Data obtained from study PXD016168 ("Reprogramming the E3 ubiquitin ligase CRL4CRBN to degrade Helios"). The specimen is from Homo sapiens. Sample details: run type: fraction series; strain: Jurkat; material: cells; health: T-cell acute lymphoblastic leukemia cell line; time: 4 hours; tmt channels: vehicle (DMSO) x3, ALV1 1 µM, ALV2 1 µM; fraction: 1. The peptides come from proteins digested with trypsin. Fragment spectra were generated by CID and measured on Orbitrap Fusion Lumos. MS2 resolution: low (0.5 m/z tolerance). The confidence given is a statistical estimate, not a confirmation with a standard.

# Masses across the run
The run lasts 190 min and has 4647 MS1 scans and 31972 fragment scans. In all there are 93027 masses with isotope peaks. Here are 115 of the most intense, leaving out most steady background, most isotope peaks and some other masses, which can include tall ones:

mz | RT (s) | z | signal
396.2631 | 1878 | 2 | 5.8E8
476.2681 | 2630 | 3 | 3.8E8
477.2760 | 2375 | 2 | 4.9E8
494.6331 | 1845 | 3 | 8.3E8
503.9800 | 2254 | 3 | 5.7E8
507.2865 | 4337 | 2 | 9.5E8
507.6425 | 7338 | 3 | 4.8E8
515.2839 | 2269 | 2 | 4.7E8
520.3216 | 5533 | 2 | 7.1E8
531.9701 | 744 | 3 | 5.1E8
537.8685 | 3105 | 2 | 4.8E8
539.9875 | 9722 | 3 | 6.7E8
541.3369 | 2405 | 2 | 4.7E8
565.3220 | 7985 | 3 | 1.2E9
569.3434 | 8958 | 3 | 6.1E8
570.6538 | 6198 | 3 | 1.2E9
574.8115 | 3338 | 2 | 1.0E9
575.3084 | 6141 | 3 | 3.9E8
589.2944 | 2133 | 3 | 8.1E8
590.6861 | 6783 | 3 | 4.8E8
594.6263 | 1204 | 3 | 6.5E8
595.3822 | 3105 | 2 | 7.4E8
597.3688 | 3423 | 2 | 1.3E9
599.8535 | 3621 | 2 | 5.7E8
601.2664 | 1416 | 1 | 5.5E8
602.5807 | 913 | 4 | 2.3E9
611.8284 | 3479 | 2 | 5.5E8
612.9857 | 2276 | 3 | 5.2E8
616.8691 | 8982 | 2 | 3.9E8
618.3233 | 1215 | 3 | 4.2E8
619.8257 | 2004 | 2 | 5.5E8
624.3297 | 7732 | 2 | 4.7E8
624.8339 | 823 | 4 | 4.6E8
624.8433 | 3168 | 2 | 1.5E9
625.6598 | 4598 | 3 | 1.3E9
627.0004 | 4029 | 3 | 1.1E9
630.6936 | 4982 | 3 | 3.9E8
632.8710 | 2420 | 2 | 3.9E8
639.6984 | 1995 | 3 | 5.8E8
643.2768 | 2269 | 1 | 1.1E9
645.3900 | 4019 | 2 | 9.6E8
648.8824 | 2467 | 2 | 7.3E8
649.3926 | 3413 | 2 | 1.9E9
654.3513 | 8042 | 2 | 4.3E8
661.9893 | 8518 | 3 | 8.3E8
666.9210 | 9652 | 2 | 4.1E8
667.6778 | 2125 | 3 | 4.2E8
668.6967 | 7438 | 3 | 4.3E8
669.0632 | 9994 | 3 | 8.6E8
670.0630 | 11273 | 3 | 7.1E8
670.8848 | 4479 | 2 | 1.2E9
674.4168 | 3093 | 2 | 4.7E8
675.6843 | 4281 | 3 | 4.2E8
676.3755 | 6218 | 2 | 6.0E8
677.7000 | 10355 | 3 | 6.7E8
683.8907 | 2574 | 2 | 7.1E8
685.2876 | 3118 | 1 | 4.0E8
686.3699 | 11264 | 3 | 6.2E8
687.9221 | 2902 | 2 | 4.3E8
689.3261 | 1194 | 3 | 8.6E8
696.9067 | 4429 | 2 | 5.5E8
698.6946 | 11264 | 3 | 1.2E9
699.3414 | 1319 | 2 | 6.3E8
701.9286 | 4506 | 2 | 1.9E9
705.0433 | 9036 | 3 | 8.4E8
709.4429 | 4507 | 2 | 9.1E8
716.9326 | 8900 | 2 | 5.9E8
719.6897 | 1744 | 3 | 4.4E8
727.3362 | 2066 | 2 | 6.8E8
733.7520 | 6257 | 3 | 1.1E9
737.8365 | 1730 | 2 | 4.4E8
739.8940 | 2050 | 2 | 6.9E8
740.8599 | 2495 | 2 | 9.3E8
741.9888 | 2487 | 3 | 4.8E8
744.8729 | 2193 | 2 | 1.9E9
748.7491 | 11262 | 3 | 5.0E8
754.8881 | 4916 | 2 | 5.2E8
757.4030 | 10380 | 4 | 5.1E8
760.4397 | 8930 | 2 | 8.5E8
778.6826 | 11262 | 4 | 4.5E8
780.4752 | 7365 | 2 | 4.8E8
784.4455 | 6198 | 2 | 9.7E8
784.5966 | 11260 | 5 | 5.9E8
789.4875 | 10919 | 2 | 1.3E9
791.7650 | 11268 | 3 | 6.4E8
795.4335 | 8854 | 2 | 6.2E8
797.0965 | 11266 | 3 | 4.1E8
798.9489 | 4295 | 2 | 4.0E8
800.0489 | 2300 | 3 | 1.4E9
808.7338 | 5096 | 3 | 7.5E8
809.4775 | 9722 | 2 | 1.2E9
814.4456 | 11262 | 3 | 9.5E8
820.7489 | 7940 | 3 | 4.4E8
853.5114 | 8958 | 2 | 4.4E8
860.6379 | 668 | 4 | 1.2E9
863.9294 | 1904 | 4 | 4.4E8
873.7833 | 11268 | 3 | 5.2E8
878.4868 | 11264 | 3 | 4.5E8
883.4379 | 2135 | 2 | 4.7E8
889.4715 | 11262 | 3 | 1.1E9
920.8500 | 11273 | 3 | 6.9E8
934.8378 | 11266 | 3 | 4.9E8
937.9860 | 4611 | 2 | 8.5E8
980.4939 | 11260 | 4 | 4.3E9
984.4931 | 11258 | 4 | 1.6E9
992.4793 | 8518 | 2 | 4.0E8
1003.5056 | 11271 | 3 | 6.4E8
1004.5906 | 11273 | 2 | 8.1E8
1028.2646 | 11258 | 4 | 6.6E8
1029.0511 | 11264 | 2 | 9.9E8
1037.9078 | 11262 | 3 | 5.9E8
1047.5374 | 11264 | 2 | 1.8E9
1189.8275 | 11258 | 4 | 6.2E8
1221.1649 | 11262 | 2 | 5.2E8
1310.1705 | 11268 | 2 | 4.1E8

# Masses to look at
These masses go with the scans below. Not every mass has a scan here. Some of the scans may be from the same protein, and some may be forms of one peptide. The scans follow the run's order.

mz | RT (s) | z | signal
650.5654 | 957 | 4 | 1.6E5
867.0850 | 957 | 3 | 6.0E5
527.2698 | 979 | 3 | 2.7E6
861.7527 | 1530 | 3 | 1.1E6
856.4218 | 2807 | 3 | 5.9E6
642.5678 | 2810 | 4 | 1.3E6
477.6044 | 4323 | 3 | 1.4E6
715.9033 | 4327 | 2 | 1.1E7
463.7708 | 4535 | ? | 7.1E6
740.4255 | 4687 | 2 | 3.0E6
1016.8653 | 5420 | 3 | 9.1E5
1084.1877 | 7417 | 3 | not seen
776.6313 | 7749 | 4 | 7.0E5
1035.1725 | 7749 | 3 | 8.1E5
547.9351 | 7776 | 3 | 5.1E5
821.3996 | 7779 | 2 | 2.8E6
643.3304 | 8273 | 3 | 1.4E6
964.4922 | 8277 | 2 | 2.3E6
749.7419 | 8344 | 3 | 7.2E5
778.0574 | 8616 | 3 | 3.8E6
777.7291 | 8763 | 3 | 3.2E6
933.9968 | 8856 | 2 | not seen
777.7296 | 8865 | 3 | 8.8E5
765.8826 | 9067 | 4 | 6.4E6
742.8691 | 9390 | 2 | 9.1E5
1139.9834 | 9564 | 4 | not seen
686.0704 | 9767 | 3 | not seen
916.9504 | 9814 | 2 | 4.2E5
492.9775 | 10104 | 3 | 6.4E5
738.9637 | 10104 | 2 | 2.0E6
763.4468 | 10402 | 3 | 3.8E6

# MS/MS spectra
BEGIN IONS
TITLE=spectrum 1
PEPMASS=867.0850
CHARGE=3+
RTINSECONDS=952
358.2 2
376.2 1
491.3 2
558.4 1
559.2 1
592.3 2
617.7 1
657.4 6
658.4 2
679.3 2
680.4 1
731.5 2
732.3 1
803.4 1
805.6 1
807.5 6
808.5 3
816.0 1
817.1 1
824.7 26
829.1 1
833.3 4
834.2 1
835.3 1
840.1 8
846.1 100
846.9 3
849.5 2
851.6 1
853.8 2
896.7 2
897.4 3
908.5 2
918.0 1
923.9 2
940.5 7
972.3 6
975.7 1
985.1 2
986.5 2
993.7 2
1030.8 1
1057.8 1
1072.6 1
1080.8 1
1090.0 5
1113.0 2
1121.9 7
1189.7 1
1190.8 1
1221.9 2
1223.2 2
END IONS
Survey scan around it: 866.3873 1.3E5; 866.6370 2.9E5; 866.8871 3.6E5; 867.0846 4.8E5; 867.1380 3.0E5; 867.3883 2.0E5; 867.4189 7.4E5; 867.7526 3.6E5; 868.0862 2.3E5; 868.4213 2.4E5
Peak identities:
358.2 → b1
657.4 → b4
658.4 → b4 M+1
679.3 → y10 2+
807.5 → y5
808.5 → y5 M+1
940.5 → b15 2+
1121.9 → y18 2+
Proposed peptide: [TMT6plex]-QPSDGM[Oxidation]ERPSSLM[Oxidation]DSSQEK[TMT6plex]
Probability correct: 90%
Protein: Regulation of nuclear pre-mRNA domain-containing protein 2 (RPRD2, Q5VT52)

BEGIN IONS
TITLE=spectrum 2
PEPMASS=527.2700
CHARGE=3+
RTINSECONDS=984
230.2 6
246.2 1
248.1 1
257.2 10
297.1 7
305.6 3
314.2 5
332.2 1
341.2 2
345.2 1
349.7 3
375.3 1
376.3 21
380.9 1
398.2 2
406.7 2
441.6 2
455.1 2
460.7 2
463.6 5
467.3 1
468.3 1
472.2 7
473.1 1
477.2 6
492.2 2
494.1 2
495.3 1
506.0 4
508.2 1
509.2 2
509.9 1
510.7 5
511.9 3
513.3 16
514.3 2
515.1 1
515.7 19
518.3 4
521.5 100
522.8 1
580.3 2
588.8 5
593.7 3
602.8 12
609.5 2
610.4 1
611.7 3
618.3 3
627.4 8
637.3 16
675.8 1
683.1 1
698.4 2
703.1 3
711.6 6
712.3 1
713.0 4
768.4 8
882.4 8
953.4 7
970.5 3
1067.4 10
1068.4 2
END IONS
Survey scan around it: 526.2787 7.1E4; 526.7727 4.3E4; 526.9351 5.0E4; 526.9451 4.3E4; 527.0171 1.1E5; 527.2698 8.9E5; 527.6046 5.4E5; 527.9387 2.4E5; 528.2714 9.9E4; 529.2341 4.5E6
Peak identities:
257.2 → y2 2+
314.2 → y3 2+
349.7 → y4 2+
376.3 → y1
406.7 → y5 2+
441.6 → b5 2+
472.2 → y6 2+
477.2 → b6 2+
513.3 → y2
514.3 → y2 M+1
521.5 → precursor-H2O 3+
593.7 → b8-H2O 2+
602.8 → b8 2+
618.3 → y8 2+
627.4 → y3
637.3 → b3
768.4 → b4
882.4 → b5
953.4 → b6
1067.4 → b7
1068.4 → b7 M+1
Proposed peptide: [TMT6plex]-DYEMNANHK[TMT6plex]
Probability correct: 99%
Protein: SAFB-like transcription modulator (SLTM, Q9NWH9)

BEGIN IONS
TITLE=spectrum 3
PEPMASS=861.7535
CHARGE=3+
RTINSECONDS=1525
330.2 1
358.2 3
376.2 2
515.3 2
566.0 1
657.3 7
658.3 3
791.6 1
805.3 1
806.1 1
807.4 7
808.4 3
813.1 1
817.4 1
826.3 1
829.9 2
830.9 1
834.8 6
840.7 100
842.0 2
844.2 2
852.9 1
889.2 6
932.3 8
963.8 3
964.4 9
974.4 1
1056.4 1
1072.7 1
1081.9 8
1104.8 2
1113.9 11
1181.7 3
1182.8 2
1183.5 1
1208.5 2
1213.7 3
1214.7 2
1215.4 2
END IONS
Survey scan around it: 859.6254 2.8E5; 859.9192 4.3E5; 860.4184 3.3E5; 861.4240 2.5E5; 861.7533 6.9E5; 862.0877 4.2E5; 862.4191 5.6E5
Against scan 1, this peptide measures about 15.99 Da lighter. Shared peaks include scan 1's b4 and y5. Shifted by that mass, divided by the ion's charge: scan 1's b15 2+ to 932.3, y18 2+ to 1113.9.
Peak identities:
657.3 → b4
658.3 → b4 M+1
807.4 → y5
808.4 → y5 M+1
889.2 → b14 2+
932.3 → b15 2+
964.4 → y15 2+
1113.9 → y18 2+
Proposed peptide: [TMT6plex]-QPSDGMERPSSLM[Oxidation]DSSQEK[TMT6plex]
Probability correct: 95%
Protein: Regulation of nuclear pre-mRNA domain-containing protein 2 (RPRD2, Q5VT52)

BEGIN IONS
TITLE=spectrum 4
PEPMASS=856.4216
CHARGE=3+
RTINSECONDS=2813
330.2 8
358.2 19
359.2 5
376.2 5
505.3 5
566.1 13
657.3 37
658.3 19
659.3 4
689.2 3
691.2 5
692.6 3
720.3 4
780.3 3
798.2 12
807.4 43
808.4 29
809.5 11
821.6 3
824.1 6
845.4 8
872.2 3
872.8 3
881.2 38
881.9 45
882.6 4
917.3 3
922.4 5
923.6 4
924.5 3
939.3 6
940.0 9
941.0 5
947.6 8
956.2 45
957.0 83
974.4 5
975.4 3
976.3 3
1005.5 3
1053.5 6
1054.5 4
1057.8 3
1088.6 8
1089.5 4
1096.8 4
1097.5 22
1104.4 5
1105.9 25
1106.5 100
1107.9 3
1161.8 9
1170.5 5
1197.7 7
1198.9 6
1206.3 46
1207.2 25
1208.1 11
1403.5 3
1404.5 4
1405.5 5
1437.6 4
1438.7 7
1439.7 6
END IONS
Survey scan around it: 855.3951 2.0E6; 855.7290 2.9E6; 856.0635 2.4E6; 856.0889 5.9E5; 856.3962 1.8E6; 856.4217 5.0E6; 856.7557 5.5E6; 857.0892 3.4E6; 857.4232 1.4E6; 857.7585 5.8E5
Relative to scan 3, the neutral mass is about 16.00 Da lighter. Recurring here: scan 3's b4 and y5. Moved by the same mass, divided by the ion's charge: that scan's b14 2+ to 881.2, y15 2+ to 956.2, y18 2+ to 1105.9.
Peak identities:
330.2 → a1
358.2 → b1
376.2 → y1
505.3 → y2
566.1 → b8 2+
657.3 → b4
658.3 → b4 M+1
720.3 → y4
807.4 → y5
808.4 → y5 M+1
845.4 → b6
881.2 → b14 2+
922.4 → y6
956.2 → y15 2+
974.4 → b7
975.4 → b7 M+1
1053.5 → y7
1054.5 → y7 M+1
1105.9 → y18 2+
1437.6 → y11
Proposed peptide: [TMT6plex]-QPSDGMERPSSLMDSSQEK[TMT6plex]
Probability correct: 99%
Protein: Regulation of nuclear pre-mRNA domain-containing protein 2 (RPRD2, Q5VT52)

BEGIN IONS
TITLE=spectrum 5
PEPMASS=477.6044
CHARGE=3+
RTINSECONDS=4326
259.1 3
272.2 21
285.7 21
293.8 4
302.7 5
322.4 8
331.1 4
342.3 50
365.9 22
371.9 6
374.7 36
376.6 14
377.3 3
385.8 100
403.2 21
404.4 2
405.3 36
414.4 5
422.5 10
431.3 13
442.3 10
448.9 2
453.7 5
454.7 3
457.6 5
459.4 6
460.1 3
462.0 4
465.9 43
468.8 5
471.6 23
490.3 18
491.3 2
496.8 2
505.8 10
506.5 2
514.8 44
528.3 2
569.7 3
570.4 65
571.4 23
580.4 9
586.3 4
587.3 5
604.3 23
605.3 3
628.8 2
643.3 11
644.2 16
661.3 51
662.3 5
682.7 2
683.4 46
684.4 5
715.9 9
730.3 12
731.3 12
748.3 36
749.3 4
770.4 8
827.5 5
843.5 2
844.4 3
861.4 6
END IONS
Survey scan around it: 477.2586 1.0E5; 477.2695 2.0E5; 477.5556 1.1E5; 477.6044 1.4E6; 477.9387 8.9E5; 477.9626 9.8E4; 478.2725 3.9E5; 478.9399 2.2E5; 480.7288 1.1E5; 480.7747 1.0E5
Peak identities:
272.2 → y2
285.7 → b3 2+
302.7 → y5 2+
374.7 → y7 2+
385.8 → b5 2+
403.2 → y3
404.4 → y3 M+1
405.3 → b6-H2O 2+
431.3 → y8 2+
442.3 → b2
490.3 → y4
491.3 → y4 M+1
505.8 → b8-H2O 2+
514.8 → b8 2+
570.4 → b3
571.4 → b3 M+1
580.4 → b9 2+
586.3 → y5-H2O
587.3 → y5-NH3
604.3 → y5
605.3 → y5 M+1
643.3 → y6-H2O
644.2 → y6-NH3
661.3 → y6
662.3 → y6 M+1
683.4 → b4
684.4 → b4 M+1
730.3 → y7-H2O
731.3 → y7-NH3
748.3 → y7
749.3 → y7 M+1
770.4 → b5
827.5 → b6
844.4 → y8-NH3
861.4 → y8
Proposed peptide: [TMT6plex]-IVQISGNSMPR
Probability correct: 99%
Protein: SAFB-like transcription modulator (SLTM, Q9NWH9)

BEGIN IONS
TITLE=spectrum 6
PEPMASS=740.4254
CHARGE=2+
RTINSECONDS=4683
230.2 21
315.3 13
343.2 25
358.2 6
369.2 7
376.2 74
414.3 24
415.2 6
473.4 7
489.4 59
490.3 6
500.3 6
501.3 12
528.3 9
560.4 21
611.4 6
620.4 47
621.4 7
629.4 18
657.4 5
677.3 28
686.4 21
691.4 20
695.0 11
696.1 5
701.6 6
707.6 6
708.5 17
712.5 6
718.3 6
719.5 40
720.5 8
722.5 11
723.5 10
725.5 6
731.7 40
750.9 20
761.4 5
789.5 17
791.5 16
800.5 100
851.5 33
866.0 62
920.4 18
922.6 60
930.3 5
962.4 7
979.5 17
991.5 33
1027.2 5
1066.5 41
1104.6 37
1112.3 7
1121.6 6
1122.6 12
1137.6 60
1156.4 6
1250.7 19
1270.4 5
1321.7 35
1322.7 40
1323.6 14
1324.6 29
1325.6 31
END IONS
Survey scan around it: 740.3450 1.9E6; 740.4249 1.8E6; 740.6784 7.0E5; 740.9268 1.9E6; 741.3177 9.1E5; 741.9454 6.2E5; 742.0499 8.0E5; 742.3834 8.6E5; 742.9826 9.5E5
Peak identities:
315.3 → a1
343.2 → b1
358.2 → y1-H2O
376.2 → y1
414.3 → b2
415.2 → b2 M+1
473.4 → a3
489.4 → y2
501.3 → b3
560.4 → y3
611.4 → b4-H2O
629.4 → b4
691.4 → y4
731.7 → precursor-H2O 2+
761.4 → a5
789.5 → b5
851.5 → y5
920.4 → b6
962.4 → y6-NH3
979.5 → y6
991.5 → b7
1066.5 → y7
1104.6 → b8
1137.6 → y8
Proposed peptide: [TMT6plex]-LASQC[Carbamidomethyl]MALK[TMT6plex]
Probability correct: 99%
Protein: Zinc finger ZZ-type and EF-hand domain-containing protein 1 (ZZEF1, O43149)

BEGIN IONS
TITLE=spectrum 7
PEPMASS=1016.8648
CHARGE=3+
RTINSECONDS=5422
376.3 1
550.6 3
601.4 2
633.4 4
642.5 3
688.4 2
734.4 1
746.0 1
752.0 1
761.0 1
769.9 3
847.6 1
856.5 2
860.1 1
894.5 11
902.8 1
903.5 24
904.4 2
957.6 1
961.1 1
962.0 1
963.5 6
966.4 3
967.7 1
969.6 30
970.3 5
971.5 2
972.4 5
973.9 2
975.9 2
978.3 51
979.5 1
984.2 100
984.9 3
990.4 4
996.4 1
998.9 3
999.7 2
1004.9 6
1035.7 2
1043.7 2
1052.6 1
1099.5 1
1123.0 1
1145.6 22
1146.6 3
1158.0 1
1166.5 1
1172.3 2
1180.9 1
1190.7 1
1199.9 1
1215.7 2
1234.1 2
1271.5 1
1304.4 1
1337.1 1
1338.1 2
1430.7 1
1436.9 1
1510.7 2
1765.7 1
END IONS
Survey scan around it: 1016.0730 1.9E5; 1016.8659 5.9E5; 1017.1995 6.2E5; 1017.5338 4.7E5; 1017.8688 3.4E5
Peak identities:
550.6 → b9 2+
633.4 → y4
642.5 → b11 2+
688.4 → b5
769.9 → b14 2+
903.5 → b17-H3PO4 2+
966.4 → y17-H2O 2+
975.9 → y17 2+
984.2 → precursor-H3PO4 3+
1004.9 → y18-H3PO4 2+
1145.6 → y9
1146.6 → y9 M+1
1215.7 → y22-H2O 2+
1510.7 → y12
Proposed peptide: [TMT6plex]-NTGVSPASRPSPGTPTS[Phospho]PSNLTSGLK[TMT6plex]
Probability correct: 55%
Not ruled out: [TMT6plex]-NTGVSPASRPSPGT[Phospho]PTSPSNLTSGLK[TMT6plex] - 25%; [TMT6plex]-NTGVSPASRPS[Phospho]PGTPTSPSNLTSGLK[TMT6plex] - 10%; [TMT6plex]-NTGVSPASRPSPGTPT[Phospho]SPSNLTSGLK[TMT6plex] - 5%
Protein: Regulation of nuclear pre-mRNA domain-containing protein 2 (RPRD2, Q5VT52)

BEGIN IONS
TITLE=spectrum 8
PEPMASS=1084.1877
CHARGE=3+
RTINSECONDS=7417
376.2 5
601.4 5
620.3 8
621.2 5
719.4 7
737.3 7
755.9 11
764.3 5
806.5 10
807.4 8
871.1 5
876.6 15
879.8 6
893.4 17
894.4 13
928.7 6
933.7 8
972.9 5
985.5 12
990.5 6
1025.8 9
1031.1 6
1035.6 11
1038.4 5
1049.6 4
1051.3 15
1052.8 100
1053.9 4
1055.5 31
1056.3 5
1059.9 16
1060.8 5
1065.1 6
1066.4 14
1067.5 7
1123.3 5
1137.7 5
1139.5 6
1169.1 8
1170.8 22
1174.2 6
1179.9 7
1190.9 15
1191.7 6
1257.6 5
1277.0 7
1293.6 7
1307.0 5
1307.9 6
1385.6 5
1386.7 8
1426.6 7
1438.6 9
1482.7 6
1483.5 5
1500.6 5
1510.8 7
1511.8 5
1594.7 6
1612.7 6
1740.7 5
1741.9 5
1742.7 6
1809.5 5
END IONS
Peak identities: no ion series assigned
Proposed peptide: unassigned

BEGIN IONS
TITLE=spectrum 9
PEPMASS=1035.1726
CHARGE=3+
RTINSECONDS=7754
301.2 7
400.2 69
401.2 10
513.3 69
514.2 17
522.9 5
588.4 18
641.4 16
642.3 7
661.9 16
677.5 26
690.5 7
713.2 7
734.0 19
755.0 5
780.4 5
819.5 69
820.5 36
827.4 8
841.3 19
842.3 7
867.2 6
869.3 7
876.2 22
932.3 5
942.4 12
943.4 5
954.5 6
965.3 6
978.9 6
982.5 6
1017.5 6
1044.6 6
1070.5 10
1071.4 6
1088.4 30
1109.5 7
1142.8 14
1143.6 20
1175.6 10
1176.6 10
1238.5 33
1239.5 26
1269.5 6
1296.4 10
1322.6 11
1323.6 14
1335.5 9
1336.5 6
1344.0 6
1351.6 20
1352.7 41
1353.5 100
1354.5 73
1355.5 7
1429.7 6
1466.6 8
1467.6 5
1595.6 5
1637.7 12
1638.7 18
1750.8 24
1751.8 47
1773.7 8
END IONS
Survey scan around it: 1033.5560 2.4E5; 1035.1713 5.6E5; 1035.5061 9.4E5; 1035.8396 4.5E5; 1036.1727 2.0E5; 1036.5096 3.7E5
Peak identities:
301.2 → b1
400.2 → b2
401.2 → b2 M+1
513.3 → y5
514.2 → y5 M+1
588.4 → b9 2+
641.4 → y6
642.3 → y6 M+1
661.9 → b10 2+
677.5 → y13 2+
734.0 → y14 2+
819.5 → b6 or b13 2+
827.4 → y8
876.2 → b14 2+
942.4 → y9
943.4 → y9 M+1
982.5 → b16 2+
1017.5 → b17 2+
1044.6 → b8
1070.5 → y10
1071.4 → y10 M+1
1142.8 → y21 2+
1175.6 → b9
1238.5 → y12-H2O
1296.4 → b22 2+
1322.6 → b10
1352.7 → y25 2+
1353.5 → y13
1354.5 → y13 M+1
1466.6 → y14
1467.6 → y14 M+1
1595.6 → y15
1637.7 → b13
1750.8 → b14
Proposed peptide: [TMT6plex]-AVPPPQPQMFGEELPDAQDGEQPGPSR
Probability correct: 99%
Protein: RNA polymerase II subunit A C-terminal domain phosphatase (CTDP1, Q9Y5B0)

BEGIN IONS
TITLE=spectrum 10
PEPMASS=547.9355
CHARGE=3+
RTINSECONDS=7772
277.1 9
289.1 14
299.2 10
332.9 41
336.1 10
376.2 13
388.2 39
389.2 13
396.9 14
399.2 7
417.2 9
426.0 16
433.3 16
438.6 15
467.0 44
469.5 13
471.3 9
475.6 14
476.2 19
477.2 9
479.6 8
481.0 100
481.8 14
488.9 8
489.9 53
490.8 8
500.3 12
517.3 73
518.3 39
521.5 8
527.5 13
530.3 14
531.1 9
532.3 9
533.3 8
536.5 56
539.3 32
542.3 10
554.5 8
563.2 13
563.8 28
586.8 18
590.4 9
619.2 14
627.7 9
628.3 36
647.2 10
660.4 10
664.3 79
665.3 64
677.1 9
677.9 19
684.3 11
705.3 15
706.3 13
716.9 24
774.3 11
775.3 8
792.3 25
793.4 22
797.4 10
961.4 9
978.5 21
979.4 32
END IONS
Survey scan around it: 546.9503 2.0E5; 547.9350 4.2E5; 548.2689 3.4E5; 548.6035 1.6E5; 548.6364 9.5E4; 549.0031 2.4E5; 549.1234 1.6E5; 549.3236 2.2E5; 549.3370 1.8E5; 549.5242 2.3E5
Peak identities:
289.1 → y2
332.9 → y5 2+
388.2 → y3
389.2 → y3 M+1
396.9 → b5 2+
426.0 → y6 2+
469.5 → y7 2+
481.0 → b6-H2O 2+
489.9 → b6 2+
517.3 → y4
563.2 → b7 2+
590.4 → b3
627.7 → b8 2+
664.3 → y5
705.3 → b4
774.3 → b5-H2O
792.3 → b5
978.5 → b6
Proposed peptide: [TMT6plex]-SC[Carbamidomethyl]IDSWFEVNR
Probability correct: 99%
Protein: E3 ubiquitin-protein ligase ZNRF1 (ZNRF1, Q8ND25)

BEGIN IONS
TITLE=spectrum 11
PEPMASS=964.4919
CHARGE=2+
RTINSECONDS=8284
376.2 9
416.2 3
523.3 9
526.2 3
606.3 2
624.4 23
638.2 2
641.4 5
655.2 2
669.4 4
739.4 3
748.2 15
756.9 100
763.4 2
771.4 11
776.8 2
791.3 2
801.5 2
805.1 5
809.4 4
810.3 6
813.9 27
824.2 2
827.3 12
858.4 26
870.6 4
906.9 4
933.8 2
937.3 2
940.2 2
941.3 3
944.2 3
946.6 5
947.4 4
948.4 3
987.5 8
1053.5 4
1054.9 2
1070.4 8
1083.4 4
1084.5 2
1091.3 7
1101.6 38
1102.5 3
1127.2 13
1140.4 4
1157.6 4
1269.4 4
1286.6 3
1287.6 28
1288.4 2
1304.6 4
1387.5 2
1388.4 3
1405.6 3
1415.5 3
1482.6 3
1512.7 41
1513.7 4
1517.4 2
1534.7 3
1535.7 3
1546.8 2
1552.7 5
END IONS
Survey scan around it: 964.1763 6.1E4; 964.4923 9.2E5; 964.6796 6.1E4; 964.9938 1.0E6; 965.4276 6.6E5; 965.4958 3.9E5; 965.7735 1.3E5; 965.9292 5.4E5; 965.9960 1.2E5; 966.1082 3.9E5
Peak identities:
376.2 → y1
416.2 → b4
523.3 → y2
606.3 → y3-H2O
624.4 → y3
641.4 → b6
756.9 → y10 2+
771.4 → y4
809.4 → b7-H2O
810.3 → b7-NH3
813.9 → y11 2+
827.3 → b7
858.4 → y5
870.6 → y12 2+
941.3 → b8
987.5 → y6
1053.5 → b9-NH3
1070.4 → b9
1101.6 → y7
1102.5 → y7 M+1
1140.4 → b10-NH3
1157.6 → b10
1286.6 → b11-H2O
1287.6 → y8
1288.4 → y8 M+1
1304.6 → b11
1387.5 → b12-H2O
1405.6 → b12
1512.7 → y10
1513.7 → y10 M+1
1534.7 → b13-H2O
1552.7 → b13
Proposed peptide: STLNPQWNESFTFK[TMT6plex]
Probability correct: 99%
Protein: Protein kinase C alpha type (PRKCA, P17252)

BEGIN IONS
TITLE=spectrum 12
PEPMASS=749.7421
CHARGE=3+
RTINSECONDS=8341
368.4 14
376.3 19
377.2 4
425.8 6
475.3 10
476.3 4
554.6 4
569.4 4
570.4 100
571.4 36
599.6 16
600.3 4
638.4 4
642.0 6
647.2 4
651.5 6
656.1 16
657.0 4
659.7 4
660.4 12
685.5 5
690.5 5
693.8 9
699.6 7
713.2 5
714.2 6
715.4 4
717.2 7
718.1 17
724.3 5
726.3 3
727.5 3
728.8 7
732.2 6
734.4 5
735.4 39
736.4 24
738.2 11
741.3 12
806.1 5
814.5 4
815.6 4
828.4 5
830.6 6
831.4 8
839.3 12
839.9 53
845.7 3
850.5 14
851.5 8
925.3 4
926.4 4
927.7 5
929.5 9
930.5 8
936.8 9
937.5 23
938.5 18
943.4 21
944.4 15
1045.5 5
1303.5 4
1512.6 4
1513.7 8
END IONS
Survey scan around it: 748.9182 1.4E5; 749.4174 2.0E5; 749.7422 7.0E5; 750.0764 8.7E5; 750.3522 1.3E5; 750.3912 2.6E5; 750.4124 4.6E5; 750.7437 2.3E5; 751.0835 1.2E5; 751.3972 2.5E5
Peak identities:
368.4 → y4 2+
376.3 → y1
377.2 → y1 M+1
425.8 → y5 2+
475.3 → y2
476.3 → y2 M+1
570.4 → b3
571.4 → b3 M+1
599.6 → b9 2+
638.4 → y3
656.1 → b10 2+
690.5 → b11-H2O 2+
699.6 → b11 2+
735.4 → y4
736.4 → y4 M+1
814.5 → b5
839.3 → y13 2+
850.5 → y5
851.5 → y5 M+1
929.5 → b6
936.8 → b15 2+
937.5 → y6
1512.6 → b12
Proposed peptide: [TMT6plex]-NLIPM[Oxidation]DPNGLSDPYVK[TMT6plex]
Probability correct: 99%
Protein: Protein kinase C alpha type (PRKCA, P17252) (or a close relative)

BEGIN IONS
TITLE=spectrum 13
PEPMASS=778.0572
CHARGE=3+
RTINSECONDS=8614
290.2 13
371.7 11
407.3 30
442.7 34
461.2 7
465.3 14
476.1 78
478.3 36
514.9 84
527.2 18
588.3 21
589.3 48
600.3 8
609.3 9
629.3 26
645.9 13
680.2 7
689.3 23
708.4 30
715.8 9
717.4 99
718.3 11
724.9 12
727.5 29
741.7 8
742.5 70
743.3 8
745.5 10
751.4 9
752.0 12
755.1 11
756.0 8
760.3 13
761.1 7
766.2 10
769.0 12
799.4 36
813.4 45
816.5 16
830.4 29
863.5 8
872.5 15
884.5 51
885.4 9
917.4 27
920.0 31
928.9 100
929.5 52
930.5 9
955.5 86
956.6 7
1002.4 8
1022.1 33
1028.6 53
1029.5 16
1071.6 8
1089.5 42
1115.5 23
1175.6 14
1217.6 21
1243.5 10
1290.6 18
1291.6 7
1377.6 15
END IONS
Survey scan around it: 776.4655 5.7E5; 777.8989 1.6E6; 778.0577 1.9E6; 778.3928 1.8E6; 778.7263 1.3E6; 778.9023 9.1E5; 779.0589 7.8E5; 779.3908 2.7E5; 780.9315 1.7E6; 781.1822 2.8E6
Peak identities:
290.2 → y2
371.7 → b5 2+
407.3 → b6 2+
442.7 → b7 2+
476.1 → y3
589.3 → y4
600.3 → y10-H2O 2+
609.3 → y10 2+
629.3 → b4
689.3 → y11 2+
708.4 → b12 2+
715.8 → y12-H2O 2+
717.4 → y5
718.3 → y5 M+1
724.9 → y12 2+
742.5 → b5
743.3 → b5 M+1
752.0 → b13 2+
760.3 → y13 2+
799.4 → b14-H2O 2+
813.4 → b6
830.4 → y6
863.5 → b15-H2O 2+
872.5 → b15 2+
884.5 → b7
885.4 → b7 M+1
917.4 → y7
920.0 → b16-H2O 2+
928.9 → b16 2+
955.5 → b8
956.6 → b8 M+1
1022.1 → b17 2+
1089.5 → y9
1115.5 → b9
1217.6 → y10
1243.5 → b10
1377.6 → y11
Proposed peptide: [TMT6plex]-DGNLIAAAC[Carbamidomethyl]QN[Deamidated]GSIQIWDR
Probability correct: 98%
Protein: WD repeat-containing protein 70 (WDR70, Q9NW82)

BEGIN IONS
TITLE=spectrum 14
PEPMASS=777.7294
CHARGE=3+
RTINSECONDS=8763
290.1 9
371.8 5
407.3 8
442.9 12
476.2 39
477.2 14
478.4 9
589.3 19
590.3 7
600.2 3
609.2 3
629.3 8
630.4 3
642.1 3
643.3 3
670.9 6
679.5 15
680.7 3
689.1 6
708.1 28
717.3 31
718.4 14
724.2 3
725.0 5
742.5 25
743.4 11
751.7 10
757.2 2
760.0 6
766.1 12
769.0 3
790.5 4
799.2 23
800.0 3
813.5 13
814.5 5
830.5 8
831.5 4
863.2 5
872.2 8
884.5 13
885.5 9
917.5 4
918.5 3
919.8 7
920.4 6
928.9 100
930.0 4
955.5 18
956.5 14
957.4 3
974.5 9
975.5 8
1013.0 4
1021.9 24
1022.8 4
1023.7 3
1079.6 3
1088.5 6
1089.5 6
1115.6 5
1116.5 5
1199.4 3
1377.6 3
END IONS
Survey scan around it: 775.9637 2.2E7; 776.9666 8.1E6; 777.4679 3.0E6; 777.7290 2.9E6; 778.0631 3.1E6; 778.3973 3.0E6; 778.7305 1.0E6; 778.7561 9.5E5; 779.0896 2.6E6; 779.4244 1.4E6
Against scan 13, the neutral mass is about 0.98 Da lighter. The peaks in common include that scan's b17 2+, y2, y3, y4, y5, y6, y7 and y13 2+.
Peak identities:
290.1 → y2
407.3 → b6 2+
442.9 → b7 2+
476.2 → y3
477.2 → y3 M+1
589.3 → y4
590.3 → y4 M+1
629.3 → b4
630.4 → b4 M+1
679.5 → b11 2+
708.1 → b12 2+
717.3 → y5
718.4 → y5 M+1
742.5 → b5 or b13-H2O 2+
751.7 → b13 2+
760.0 → y13 2+
813.5 → b6
814.5 → b6 M+1
830.5 → y6
831.5 → y6 M+1
884.5 → b7
885.5 → b7 M+1
917.5 → y7
928.9 → b16 2+
955.5 → b8
974.5 → y8
1021.9 → b17 2+
1088.5 → y9
1115.6 → b9
Proposed peptide: [TMT6plex]-DGNLIAAAC[Carbamidomethyl]QNGSIQIWDR
Probability correct: 99%
Protein: WD repeat-containing protein 70 (WDR70, Q9NW82)

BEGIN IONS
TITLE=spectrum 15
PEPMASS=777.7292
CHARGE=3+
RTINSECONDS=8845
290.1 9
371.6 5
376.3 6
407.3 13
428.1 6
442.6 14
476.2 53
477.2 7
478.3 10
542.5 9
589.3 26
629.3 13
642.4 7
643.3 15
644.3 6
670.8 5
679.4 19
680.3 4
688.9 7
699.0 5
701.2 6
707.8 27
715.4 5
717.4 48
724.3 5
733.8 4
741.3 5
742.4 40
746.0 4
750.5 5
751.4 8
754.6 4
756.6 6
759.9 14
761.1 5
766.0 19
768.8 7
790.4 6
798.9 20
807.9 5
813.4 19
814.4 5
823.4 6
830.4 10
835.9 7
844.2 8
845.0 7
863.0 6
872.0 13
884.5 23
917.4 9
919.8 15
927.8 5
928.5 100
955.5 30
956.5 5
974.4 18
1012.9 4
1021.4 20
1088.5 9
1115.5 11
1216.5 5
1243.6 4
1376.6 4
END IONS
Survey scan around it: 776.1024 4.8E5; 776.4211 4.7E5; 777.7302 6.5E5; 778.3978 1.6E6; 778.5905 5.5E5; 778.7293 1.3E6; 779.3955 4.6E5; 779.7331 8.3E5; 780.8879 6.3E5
Same precursor as scan 14. The peaks in common include scan 14's y3, y4, y5, y6, y7, y8, y9 and y13 2+.
Peak identities:
290.1 → y2
476.2 → y3
477.2 → y3 M+1
478.3 → b8 2+
589.3 → y4
629.3 → b4
679.4 → b11 2+
688.9 → y11 2+
707.8 → b12 2+
715.4 → y12-H2O 2+
717.4 → y5
742.4 → b5
759.9 → y13 2+
798.9 → b14-H2O 2+
807.9 → b14 2+
813.4 → b6
814.4 → b6 M+1
830.4 → y6
863.0 → b15-H2O 2+
872.0 → b15 2+
884.5 → b7
917.4 → y7
928.5 → b16 2+
955.5 → b8
974.4 → y8
1021.4 → b17 2+
1088.5 → y9
1115.5 → b9
1216.5 → y10
1243.6 → b10
1376.6 → y11
Proposed peptide: [TMT6plex]-DGNLIAAAC[Carbamidomethyl]QNGSIQIWDR
Probability correct: 99%
Protein: WD repeat-containing protein 70 (WDR70, Q9NW82)

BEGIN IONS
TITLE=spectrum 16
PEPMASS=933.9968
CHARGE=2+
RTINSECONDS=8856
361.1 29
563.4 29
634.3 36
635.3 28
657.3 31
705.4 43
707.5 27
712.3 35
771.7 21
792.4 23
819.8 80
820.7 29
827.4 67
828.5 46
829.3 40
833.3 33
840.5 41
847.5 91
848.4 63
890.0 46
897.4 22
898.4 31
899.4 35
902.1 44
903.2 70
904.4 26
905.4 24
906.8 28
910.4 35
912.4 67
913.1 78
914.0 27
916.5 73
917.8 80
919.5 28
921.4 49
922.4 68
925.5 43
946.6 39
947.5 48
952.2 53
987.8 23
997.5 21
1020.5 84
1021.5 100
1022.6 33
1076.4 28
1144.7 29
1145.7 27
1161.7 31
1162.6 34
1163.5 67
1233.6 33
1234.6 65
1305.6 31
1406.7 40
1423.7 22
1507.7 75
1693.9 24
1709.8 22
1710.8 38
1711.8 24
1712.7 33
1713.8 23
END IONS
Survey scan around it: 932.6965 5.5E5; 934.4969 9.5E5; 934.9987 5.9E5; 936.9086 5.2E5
Peak identities:
361.1 → b1
563.4 → b3
634.3 → b4
705.4 → b5
792.4 → b6
847.5 → y7
848.4 → y7 M+1
921.4 → b7
946.6 → y8
1020.5 → b8
1144.7 → y10-H2O
1145.7 → y10-H2O M+1
1162.6 → y10
1233.6 → y11
Proposed peptide: [TMT6plex]-MTTAASEVPSFLVER
Probability correct: 99%
Protein: Tectonic-like complex member MKS1 (MKS1, Q9NXB0)

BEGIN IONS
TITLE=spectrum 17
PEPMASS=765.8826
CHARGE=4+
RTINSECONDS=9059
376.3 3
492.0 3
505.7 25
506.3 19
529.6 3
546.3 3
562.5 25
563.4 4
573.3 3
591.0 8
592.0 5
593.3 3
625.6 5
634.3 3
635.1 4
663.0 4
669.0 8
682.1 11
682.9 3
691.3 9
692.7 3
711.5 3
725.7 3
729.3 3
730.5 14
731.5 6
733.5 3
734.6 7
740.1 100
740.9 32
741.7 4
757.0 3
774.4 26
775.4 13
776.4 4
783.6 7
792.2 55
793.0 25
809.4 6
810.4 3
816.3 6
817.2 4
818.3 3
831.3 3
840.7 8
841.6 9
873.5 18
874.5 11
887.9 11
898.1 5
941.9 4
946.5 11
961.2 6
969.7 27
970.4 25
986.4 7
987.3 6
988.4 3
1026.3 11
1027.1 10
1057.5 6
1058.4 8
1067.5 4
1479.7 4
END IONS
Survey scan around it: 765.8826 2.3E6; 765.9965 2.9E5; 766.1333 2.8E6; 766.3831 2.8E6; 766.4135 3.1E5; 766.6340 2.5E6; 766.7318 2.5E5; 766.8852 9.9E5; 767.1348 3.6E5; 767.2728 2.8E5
Peak identities:
376.3 → a2
505.7 → b8 2+
546.3 → b4
562.5 → b9 2+
591.0 → b10 2+
691.3 → y12 2+ or b12 2+
729.3 → y5
734.6 → b13 2+
740.1 → y13 2+
774.4 → b6
775.4 → b6 M+1
792.2 → b14 2+
816.3 → y6
840.7 → b15 2+ or y15 2+
873.5 → b7
874.5 → b7 M+1
969.7 → y18 2+
986.4 → y8
1026.3 → y19 2+
1057.5 → y9
Proposed peptide: [TMT6plex]-SSAALDVHIGSLSDPPNIAGLSHFC[Carbamidomethyl]EH
Probability correct: 99%
Protein: Insulin-degrading enzyme (IDE, P14735)

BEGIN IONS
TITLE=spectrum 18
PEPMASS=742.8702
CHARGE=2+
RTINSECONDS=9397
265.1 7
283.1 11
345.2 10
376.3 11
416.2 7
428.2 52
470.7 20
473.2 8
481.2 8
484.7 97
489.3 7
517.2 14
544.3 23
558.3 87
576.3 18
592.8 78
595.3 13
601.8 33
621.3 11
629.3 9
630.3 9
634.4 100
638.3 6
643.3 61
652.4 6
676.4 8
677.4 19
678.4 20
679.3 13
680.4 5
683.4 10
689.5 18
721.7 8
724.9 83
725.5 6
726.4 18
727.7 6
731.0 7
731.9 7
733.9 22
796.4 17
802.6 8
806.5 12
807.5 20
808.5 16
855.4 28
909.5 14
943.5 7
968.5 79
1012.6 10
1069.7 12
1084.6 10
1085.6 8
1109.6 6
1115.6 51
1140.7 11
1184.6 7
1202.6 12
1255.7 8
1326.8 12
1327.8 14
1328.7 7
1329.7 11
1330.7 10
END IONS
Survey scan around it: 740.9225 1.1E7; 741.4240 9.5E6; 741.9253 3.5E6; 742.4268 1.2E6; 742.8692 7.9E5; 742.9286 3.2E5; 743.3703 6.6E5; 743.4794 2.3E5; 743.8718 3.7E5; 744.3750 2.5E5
Peak identities: no ion series assigned
Proposed peptide: no peptide assigned

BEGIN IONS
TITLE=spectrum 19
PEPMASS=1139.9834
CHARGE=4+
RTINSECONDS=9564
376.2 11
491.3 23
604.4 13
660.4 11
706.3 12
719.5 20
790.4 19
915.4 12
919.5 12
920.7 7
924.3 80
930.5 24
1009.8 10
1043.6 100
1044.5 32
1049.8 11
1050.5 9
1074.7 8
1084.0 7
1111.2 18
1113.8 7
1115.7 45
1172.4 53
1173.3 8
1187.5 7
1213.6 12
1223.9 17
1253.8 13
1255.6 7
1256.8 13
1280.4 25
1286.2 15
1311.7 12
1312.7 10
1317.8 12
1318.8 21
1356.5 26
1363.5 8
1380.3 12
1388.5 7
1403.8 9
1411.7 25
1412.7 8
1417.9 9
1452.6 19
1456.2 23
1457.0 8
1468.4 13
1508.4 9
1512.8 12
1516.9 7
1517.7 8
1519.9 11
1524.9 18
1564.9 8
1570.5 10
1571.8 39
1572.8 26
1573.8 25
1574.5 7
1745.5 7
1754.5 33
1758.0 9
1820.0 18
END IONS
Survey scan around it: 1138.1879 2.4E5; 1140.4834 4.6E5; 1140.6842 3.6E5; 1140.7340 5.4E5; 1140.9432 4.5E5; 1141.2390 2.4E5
Peak identities:
376.2 → y1
491.3 → y2
604.4 → y3
719.5 → y4
790.4 → y5
919.5 → y6
920.7 → y6 M+1
930.5 → b6
1043.6 → b7
1044.5 → b7 M+1
1049.8 → y24 3+ or y25-H3PO4 3+
1050.5 → y7
1115.7 → precursor-H3PO4 4+
1172.4 → y28 3+
1187.5 → y18-H2O 2+
1253.8 → y19 2+
1255.6 → b9
1311.7 → y20 2+
1411.7 → b11
1412.7 → b11 M+1
1452.6 → y22 2+
1512.8 → y11-H2O
1516.9 → y23 2+
1524.9 → b12 or y24-H3PO4 2+
1571.8 → b25 2+
1574.5 → y25-H3PO4 2+
1754.5 → b28 2+
1758.0 → y28 2+
1820.0 → b29 2+
Proposed peptide: [TMT6plex]-QLNSEELPDGVLES[Phospho]DDDEDEDDEEDHDIMEADLDK[TMT6plex]
Probability correct: 85%
Protein: LisH domain-containing protein ARMC9 (ARMC9, Q7Z3E5)

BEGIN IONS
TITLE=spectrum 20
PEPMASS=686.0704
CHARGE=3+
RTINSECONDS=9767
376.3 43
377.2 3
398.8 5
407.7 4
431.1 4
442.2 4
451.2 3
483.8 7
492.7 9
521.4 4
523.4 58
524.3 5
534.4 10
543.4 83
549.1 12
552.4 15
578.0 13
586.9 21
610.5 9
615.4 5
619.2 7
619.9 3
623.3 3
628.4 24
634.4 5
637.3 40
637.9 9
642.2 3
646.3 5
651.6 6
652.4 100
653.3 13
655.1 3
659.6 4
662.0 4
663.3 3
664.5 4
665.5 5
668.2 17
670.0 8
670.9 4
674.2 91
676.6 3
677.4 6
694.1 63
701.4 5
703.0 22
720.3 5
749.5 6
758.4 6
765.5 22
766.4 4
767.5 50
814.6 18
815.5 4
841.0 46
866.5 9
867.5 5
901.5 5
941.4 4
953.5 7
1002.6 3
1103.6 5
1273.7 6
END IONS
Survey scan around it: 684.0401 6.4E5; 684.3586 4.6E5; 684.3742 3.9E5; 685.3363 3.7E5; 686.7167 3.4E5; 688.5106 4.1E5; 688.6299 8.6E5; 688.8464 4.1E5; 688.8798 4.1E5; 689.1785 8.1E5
Peak identities:
376.3 → y1
377.2 → y1 M+1
492.7 → b8-H2O 2+
523.4 → y2
524.3 → y2 M+1
543.4 → b9-H2O 2+
552.4 → b9 2+
586.9 → b10-H2O 2+
634.4 → y3-H2O
637.3 → b11-H2O 2+
652.4 → y3
653.3 → y3 M+1
694.1 → b12-H2O 2+
701.4 → b5
703.0 → b12 2+
758.4 → b13-H2O 2+
765.5 → y4
766.4 → y4 M+1
767.5 → b13 2+
814.6 → b6
815.5 → b6 M+1
841.0 → b14 2+
866.5 → y5
867.5 → y5 M+1
901.5 → b7
953.5 → y6
1002.6 → b8
1103.6 → b9
1273.7 → b11-H2O
Proposed peptide: [TMT6plex]-VLASTISTTSTIEFK[TMT6plex]
Probability correct: 99%
Protein: Regulation of nuclear pre-mRNA domain-containing protein 2 (RPRD2, Q5VT52)

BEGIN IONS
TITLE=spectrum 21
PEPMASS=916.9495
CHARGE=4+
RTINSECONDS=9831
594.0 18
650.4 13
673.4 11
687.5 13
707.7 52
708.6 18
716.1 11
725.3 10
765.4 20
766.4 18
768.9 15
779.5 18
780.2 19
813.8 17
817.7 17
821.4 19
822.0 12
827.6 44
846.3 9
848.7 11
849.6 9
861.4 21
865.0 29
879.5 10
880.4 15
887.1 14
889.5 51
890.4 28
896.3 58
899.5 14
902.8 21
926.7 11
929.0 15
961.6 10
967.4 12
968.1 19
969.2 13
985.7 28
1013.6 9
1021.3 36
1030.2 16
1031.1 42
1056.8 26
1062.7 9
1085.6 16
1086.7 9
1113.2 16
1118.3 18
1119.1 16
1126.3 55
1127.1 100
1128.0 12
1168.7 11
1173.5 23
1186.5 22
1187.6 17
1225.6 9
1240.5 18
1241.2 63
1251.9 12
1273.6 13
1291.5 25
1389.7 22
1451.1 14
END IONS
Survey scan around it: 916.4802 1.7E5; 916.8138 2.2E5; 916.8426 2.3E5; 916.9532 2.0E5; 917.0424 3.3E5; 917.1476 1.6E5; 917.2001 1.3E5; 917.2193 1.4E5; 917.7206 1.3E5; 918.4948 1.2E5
Peak identities: no ion series assigned
Proposed peptide: unidentified

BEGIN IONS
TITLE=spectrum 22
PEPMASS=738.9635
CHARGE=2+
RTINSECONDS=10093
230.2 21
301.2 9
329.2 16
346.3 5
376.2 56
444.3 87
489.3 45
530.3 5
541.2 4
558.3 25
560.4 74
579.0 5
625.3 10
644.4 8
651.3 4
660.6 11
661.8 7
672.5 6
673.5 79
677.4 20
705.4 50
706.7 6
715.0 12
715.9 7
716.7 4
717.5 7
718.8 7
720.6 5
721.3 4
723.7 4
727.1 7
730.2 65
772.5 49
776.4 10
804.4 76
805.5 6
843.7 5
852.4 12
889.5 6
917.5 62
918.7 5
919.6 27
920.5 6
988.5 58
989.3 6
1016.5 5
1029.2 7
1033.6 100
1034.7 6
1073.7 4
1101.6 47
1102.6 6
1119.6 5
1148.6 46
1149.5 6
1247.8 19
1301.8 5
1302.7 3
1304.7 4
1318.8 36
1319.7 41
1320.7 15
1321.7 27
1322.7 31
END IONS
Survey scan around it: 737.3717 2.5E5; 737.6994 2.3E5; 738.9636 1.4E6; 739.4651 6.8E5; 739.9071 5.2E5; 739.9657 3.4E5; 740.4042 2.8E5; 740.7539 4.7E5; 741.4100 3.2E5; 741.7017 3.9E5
Peak identities:
301.2 → a1
329.2 → b1
376.2 → y1
444.3 → b2
489.3 → y2
530.3 → a3
541.2 → b3-NH3
558.3 → b3
560.4 → y3
673.5 → y4
677.4 → a4
705.4 → b4
730.2 → precursor-H2O 2+
772.5 → y5
776.4 → a5
804.4 → b5
805.5 → b5 M+1
889.5 → a6
917.5 → b6
918.7 → b6 M+1
919.6 → y6
920.5 → y6 M+1
988.5 → b7
989.3 → b7 M+1
1016.5 → y7-NH3
1033.6 → y7
1034.7 → y7 M+1
1073.7 → a8
1101.6 → b8
1102.6 → b8 M+1
1148.6 → y8
1149.5 → y8 M+1
Proposed peptide: [TMT6plex]-VDNFVIALK[TMT6plex]
Probability correct: 99%
Protein: Guanine nucleotide exchange factor subunit RIC1 (RIC1, Q4ADV7)

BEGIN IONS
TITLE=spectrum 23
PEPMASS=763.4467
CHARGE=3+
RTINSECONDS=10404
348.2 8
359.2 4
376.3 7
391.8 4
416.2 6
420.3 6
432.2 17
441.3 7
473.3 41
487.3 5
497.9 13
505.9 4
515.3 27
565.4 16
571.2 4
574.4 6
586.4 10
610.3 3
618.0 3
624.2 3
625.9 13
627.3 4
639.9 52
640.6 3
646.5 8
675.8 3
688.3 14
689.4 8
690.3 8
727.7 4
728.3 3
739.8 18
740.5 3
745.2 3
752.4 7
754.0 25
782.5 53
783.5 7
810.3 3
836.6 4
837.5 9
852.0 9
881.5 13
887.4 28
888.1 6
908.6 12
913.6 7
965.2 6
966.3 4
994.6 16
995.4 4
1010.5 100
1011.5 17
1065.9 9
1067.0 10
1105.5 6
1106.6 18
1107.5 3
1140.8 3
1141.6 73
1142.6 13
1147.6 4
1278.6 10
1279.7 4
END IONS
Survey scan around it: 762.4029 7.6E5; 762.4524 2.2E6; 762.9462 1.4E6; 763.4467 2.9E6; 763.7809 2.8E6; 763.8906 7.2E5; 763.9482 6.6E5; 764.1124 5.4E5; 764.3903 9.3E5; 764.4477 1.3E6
Peak identities:
376.3 → y1
391.8 → y5 2+
416.2 → b2
432.2 → y9 3+ or b7-H2O 2+
473.3 → y2
487.3 → a3
497.9 → b8 2+
505.9 → y7 2+
515.3 → b3
571.2 → b9 2+
574.4 → y8 2+
586.4 → y3
639.9 → b10 2+
688.3 → b11 2+
739.8 → y11 2+
754.0 → b12 2+
782.5 → y5
783.5 → y5 M+1
810.3 → b6
852.0 → b14 2+
881.5 → b7
887.4 → y14 2+
908.6 → b15 2+
913.6 → y6
994.6 → b8
995.4 → b8 M+1
1010.5 → y7
1011.5 → y7 M+1
1141.6 → b9
1142.6 → b9 M+1
1147.6 → y8
1278.6 → b10
1279.7 → b10 M+1
Proposed peptide: [TMT6plex]-EGVPPTALFHPMPVLPK[TMT6plex]
Probability correct: 99%
Protein: RNA polymerase II subunit A C-terminal domain phosphatase (CTDP1, Q9Y5B0)

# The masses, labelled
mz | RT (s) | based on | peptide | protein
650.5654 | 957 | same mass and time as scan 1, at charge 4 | [TMT6plex]-QPSDGM[Oxidation]ERPSSLM[Oxidation]DSSQEK[TMT6plex] | RPRD2
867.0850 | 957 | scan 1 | [TMT6plex]-QPSDGM[Oxidation]ERPSSLM[Oxidation]DSSQEK[TMT6plex] | RPRD2
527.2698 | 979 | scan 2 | [TMT6plex]-DYEMNANHK[TMT6plex] | SLTM
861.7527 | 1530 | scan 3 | [TMT6plex]-QPSDGMERPSSLM[Oxidation]DSSQEK[TMT6plex] | RPRD2
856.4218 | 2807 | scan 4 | [TMT6plex]-QPSDGMERPSSLMDSSQEK[TMT6plex] | RPRD2
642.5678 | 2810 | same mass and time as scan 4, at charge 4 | [TMT6plex]-QPSDGMERPSSLMDSSQEK[TMT6plex] | RPRD2
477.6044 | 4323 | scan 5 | [TMT6plex]-IVQISGNSMPR | SLTM
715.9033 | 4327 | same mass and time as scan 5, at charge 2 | [TMT6plex]-IVQISGNSMPR | SLTM
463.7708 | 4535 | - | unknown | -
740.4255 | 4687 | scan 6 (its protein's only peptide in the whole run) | [TMT6plex]-LASQC[Carbamidomethyl]MALK[TMT6plex] | ZZEF1 (rests on one peptide)
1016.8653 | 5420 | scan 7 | [TMT6plex]-NTGVSPASRPSPGTPTS[Phospho]PSNLTSGLK[TMT6plex] (site uncertain) | RPRD2
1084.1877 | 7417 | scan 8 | unknown | -
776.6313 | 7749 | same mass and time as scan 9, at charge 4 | [TMT6plex]-AVPPPQPQMFGEELPDAQDGEQPGPSR | CTDP1
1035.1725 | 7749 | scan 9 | [TMT6plex]-AVPPPQPQMFGEELPDAQDGEQPGPSR | CTDP1
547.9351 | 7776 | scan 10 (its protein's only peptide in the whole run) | [TMT6plex]-SC[Carbamidomethyl]IDSWFEVNR | ZNRF1 (rests on one peptide)
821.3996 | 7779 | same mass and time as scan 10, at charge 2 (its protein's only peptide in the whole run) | [TMT6plex]-SC[Carbamidomethyl]IDSWFEVNR | ZNRF1 (rests on one peptide)
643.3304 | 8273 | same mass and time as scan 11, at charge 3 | STLNPQWNESFTFK[TMT6plex] | PRKCA
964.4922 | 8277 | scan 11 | STLNPQWNESFTFK[TMT6plex] | PRKCA
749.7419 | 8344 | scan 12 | [TMT6plex]-NLIPM[Oxidation]DPNGLSDPYVK[TMT6plex] | PRKCA (or a close relative)
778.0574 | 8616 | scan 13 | [TMT6plex]-DGNLIAAAC[Carbamidomethyl]QN[Deamidated]GSIQIWDR | WDR70
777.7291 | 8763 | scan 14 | [TMT6plex]-DGNLIAAAC[Carbamidomethyl]QNGSIQIWDR | WDR70
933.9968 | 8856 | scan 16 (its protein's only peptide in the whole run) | [TMT6plex]-MTTAASEVPSFLVER | MKS1 (rests on one peptide)
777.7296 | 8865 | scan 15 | [TMT6plex]-DGNLIAAAC[Carbamidomethyl]QNGSIQIWDR | WDR70
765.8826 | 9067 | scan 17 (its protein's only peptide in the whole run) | [TMT6plex]-SSAALDVHIGSLSDPPNIAGLSHFC[Carbamidomethyl]EH | IDE (rests on one peptide)
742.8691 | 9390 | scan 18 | unknown | -
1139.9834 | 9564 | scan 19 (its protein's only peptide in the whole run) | [TMT6plex]-QLNSEELPDGVLES[Phospho]DDDEDEDDEEDHDIMEADLDK[TMT6plex] | ARMC9 (rests on one peptide)
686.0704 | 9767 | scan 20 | [TMT6plex]-VLASTISTTSTIEFK[TMT6plex] | RPRD2
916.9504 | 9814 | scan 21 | unknown | -
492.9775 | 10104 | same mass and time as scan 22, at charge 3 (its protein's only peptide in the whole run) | [TMT6plex]-VDNFVIALK[TMT6plex] | RIC1 (rests on one peptide)
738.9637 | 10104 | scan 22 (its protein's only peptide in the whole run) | [TMT6plex]-VDNFVIALK[TMT6plex] | RIC1 (rests on one peptide)
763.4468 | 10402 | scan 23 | [TMT6plex]-EGVPPTALFHPMPVLPK[TMT6plex] | CTDP1

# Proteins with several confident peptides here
- Scans 1, 3, 4, 7 and 20: 3 peptides of Regulation of nuclear pre-mRNA domain-containing protein 2 (RPRD2, Q5VT52). These scans cover residues 469-494, 802-820 and 996-1010 of its 1461 residues.
- Scans 2 and 5: 2 peptides of SAFB-like transcription modulator (SLTM, Q9NWH9). These scans cover residues 296-304 and 1007-1017 of its 1034 residues.
- Scans 9 and 23: 2 peptides of RNA polymerase II subunit A C-terminal domain phosphatase (CTDP1, Q9Y5B0). These scans cover residues 748-764 and 807-833 of its 961 residues.
- Scans 11 and 12: 2 peptides of Protein kinase C alpha type (PRKCA, P17252). These scans cover residues 182-197 and 217-230 of its 672 residues. 1 of the peptides could also come from a close relative.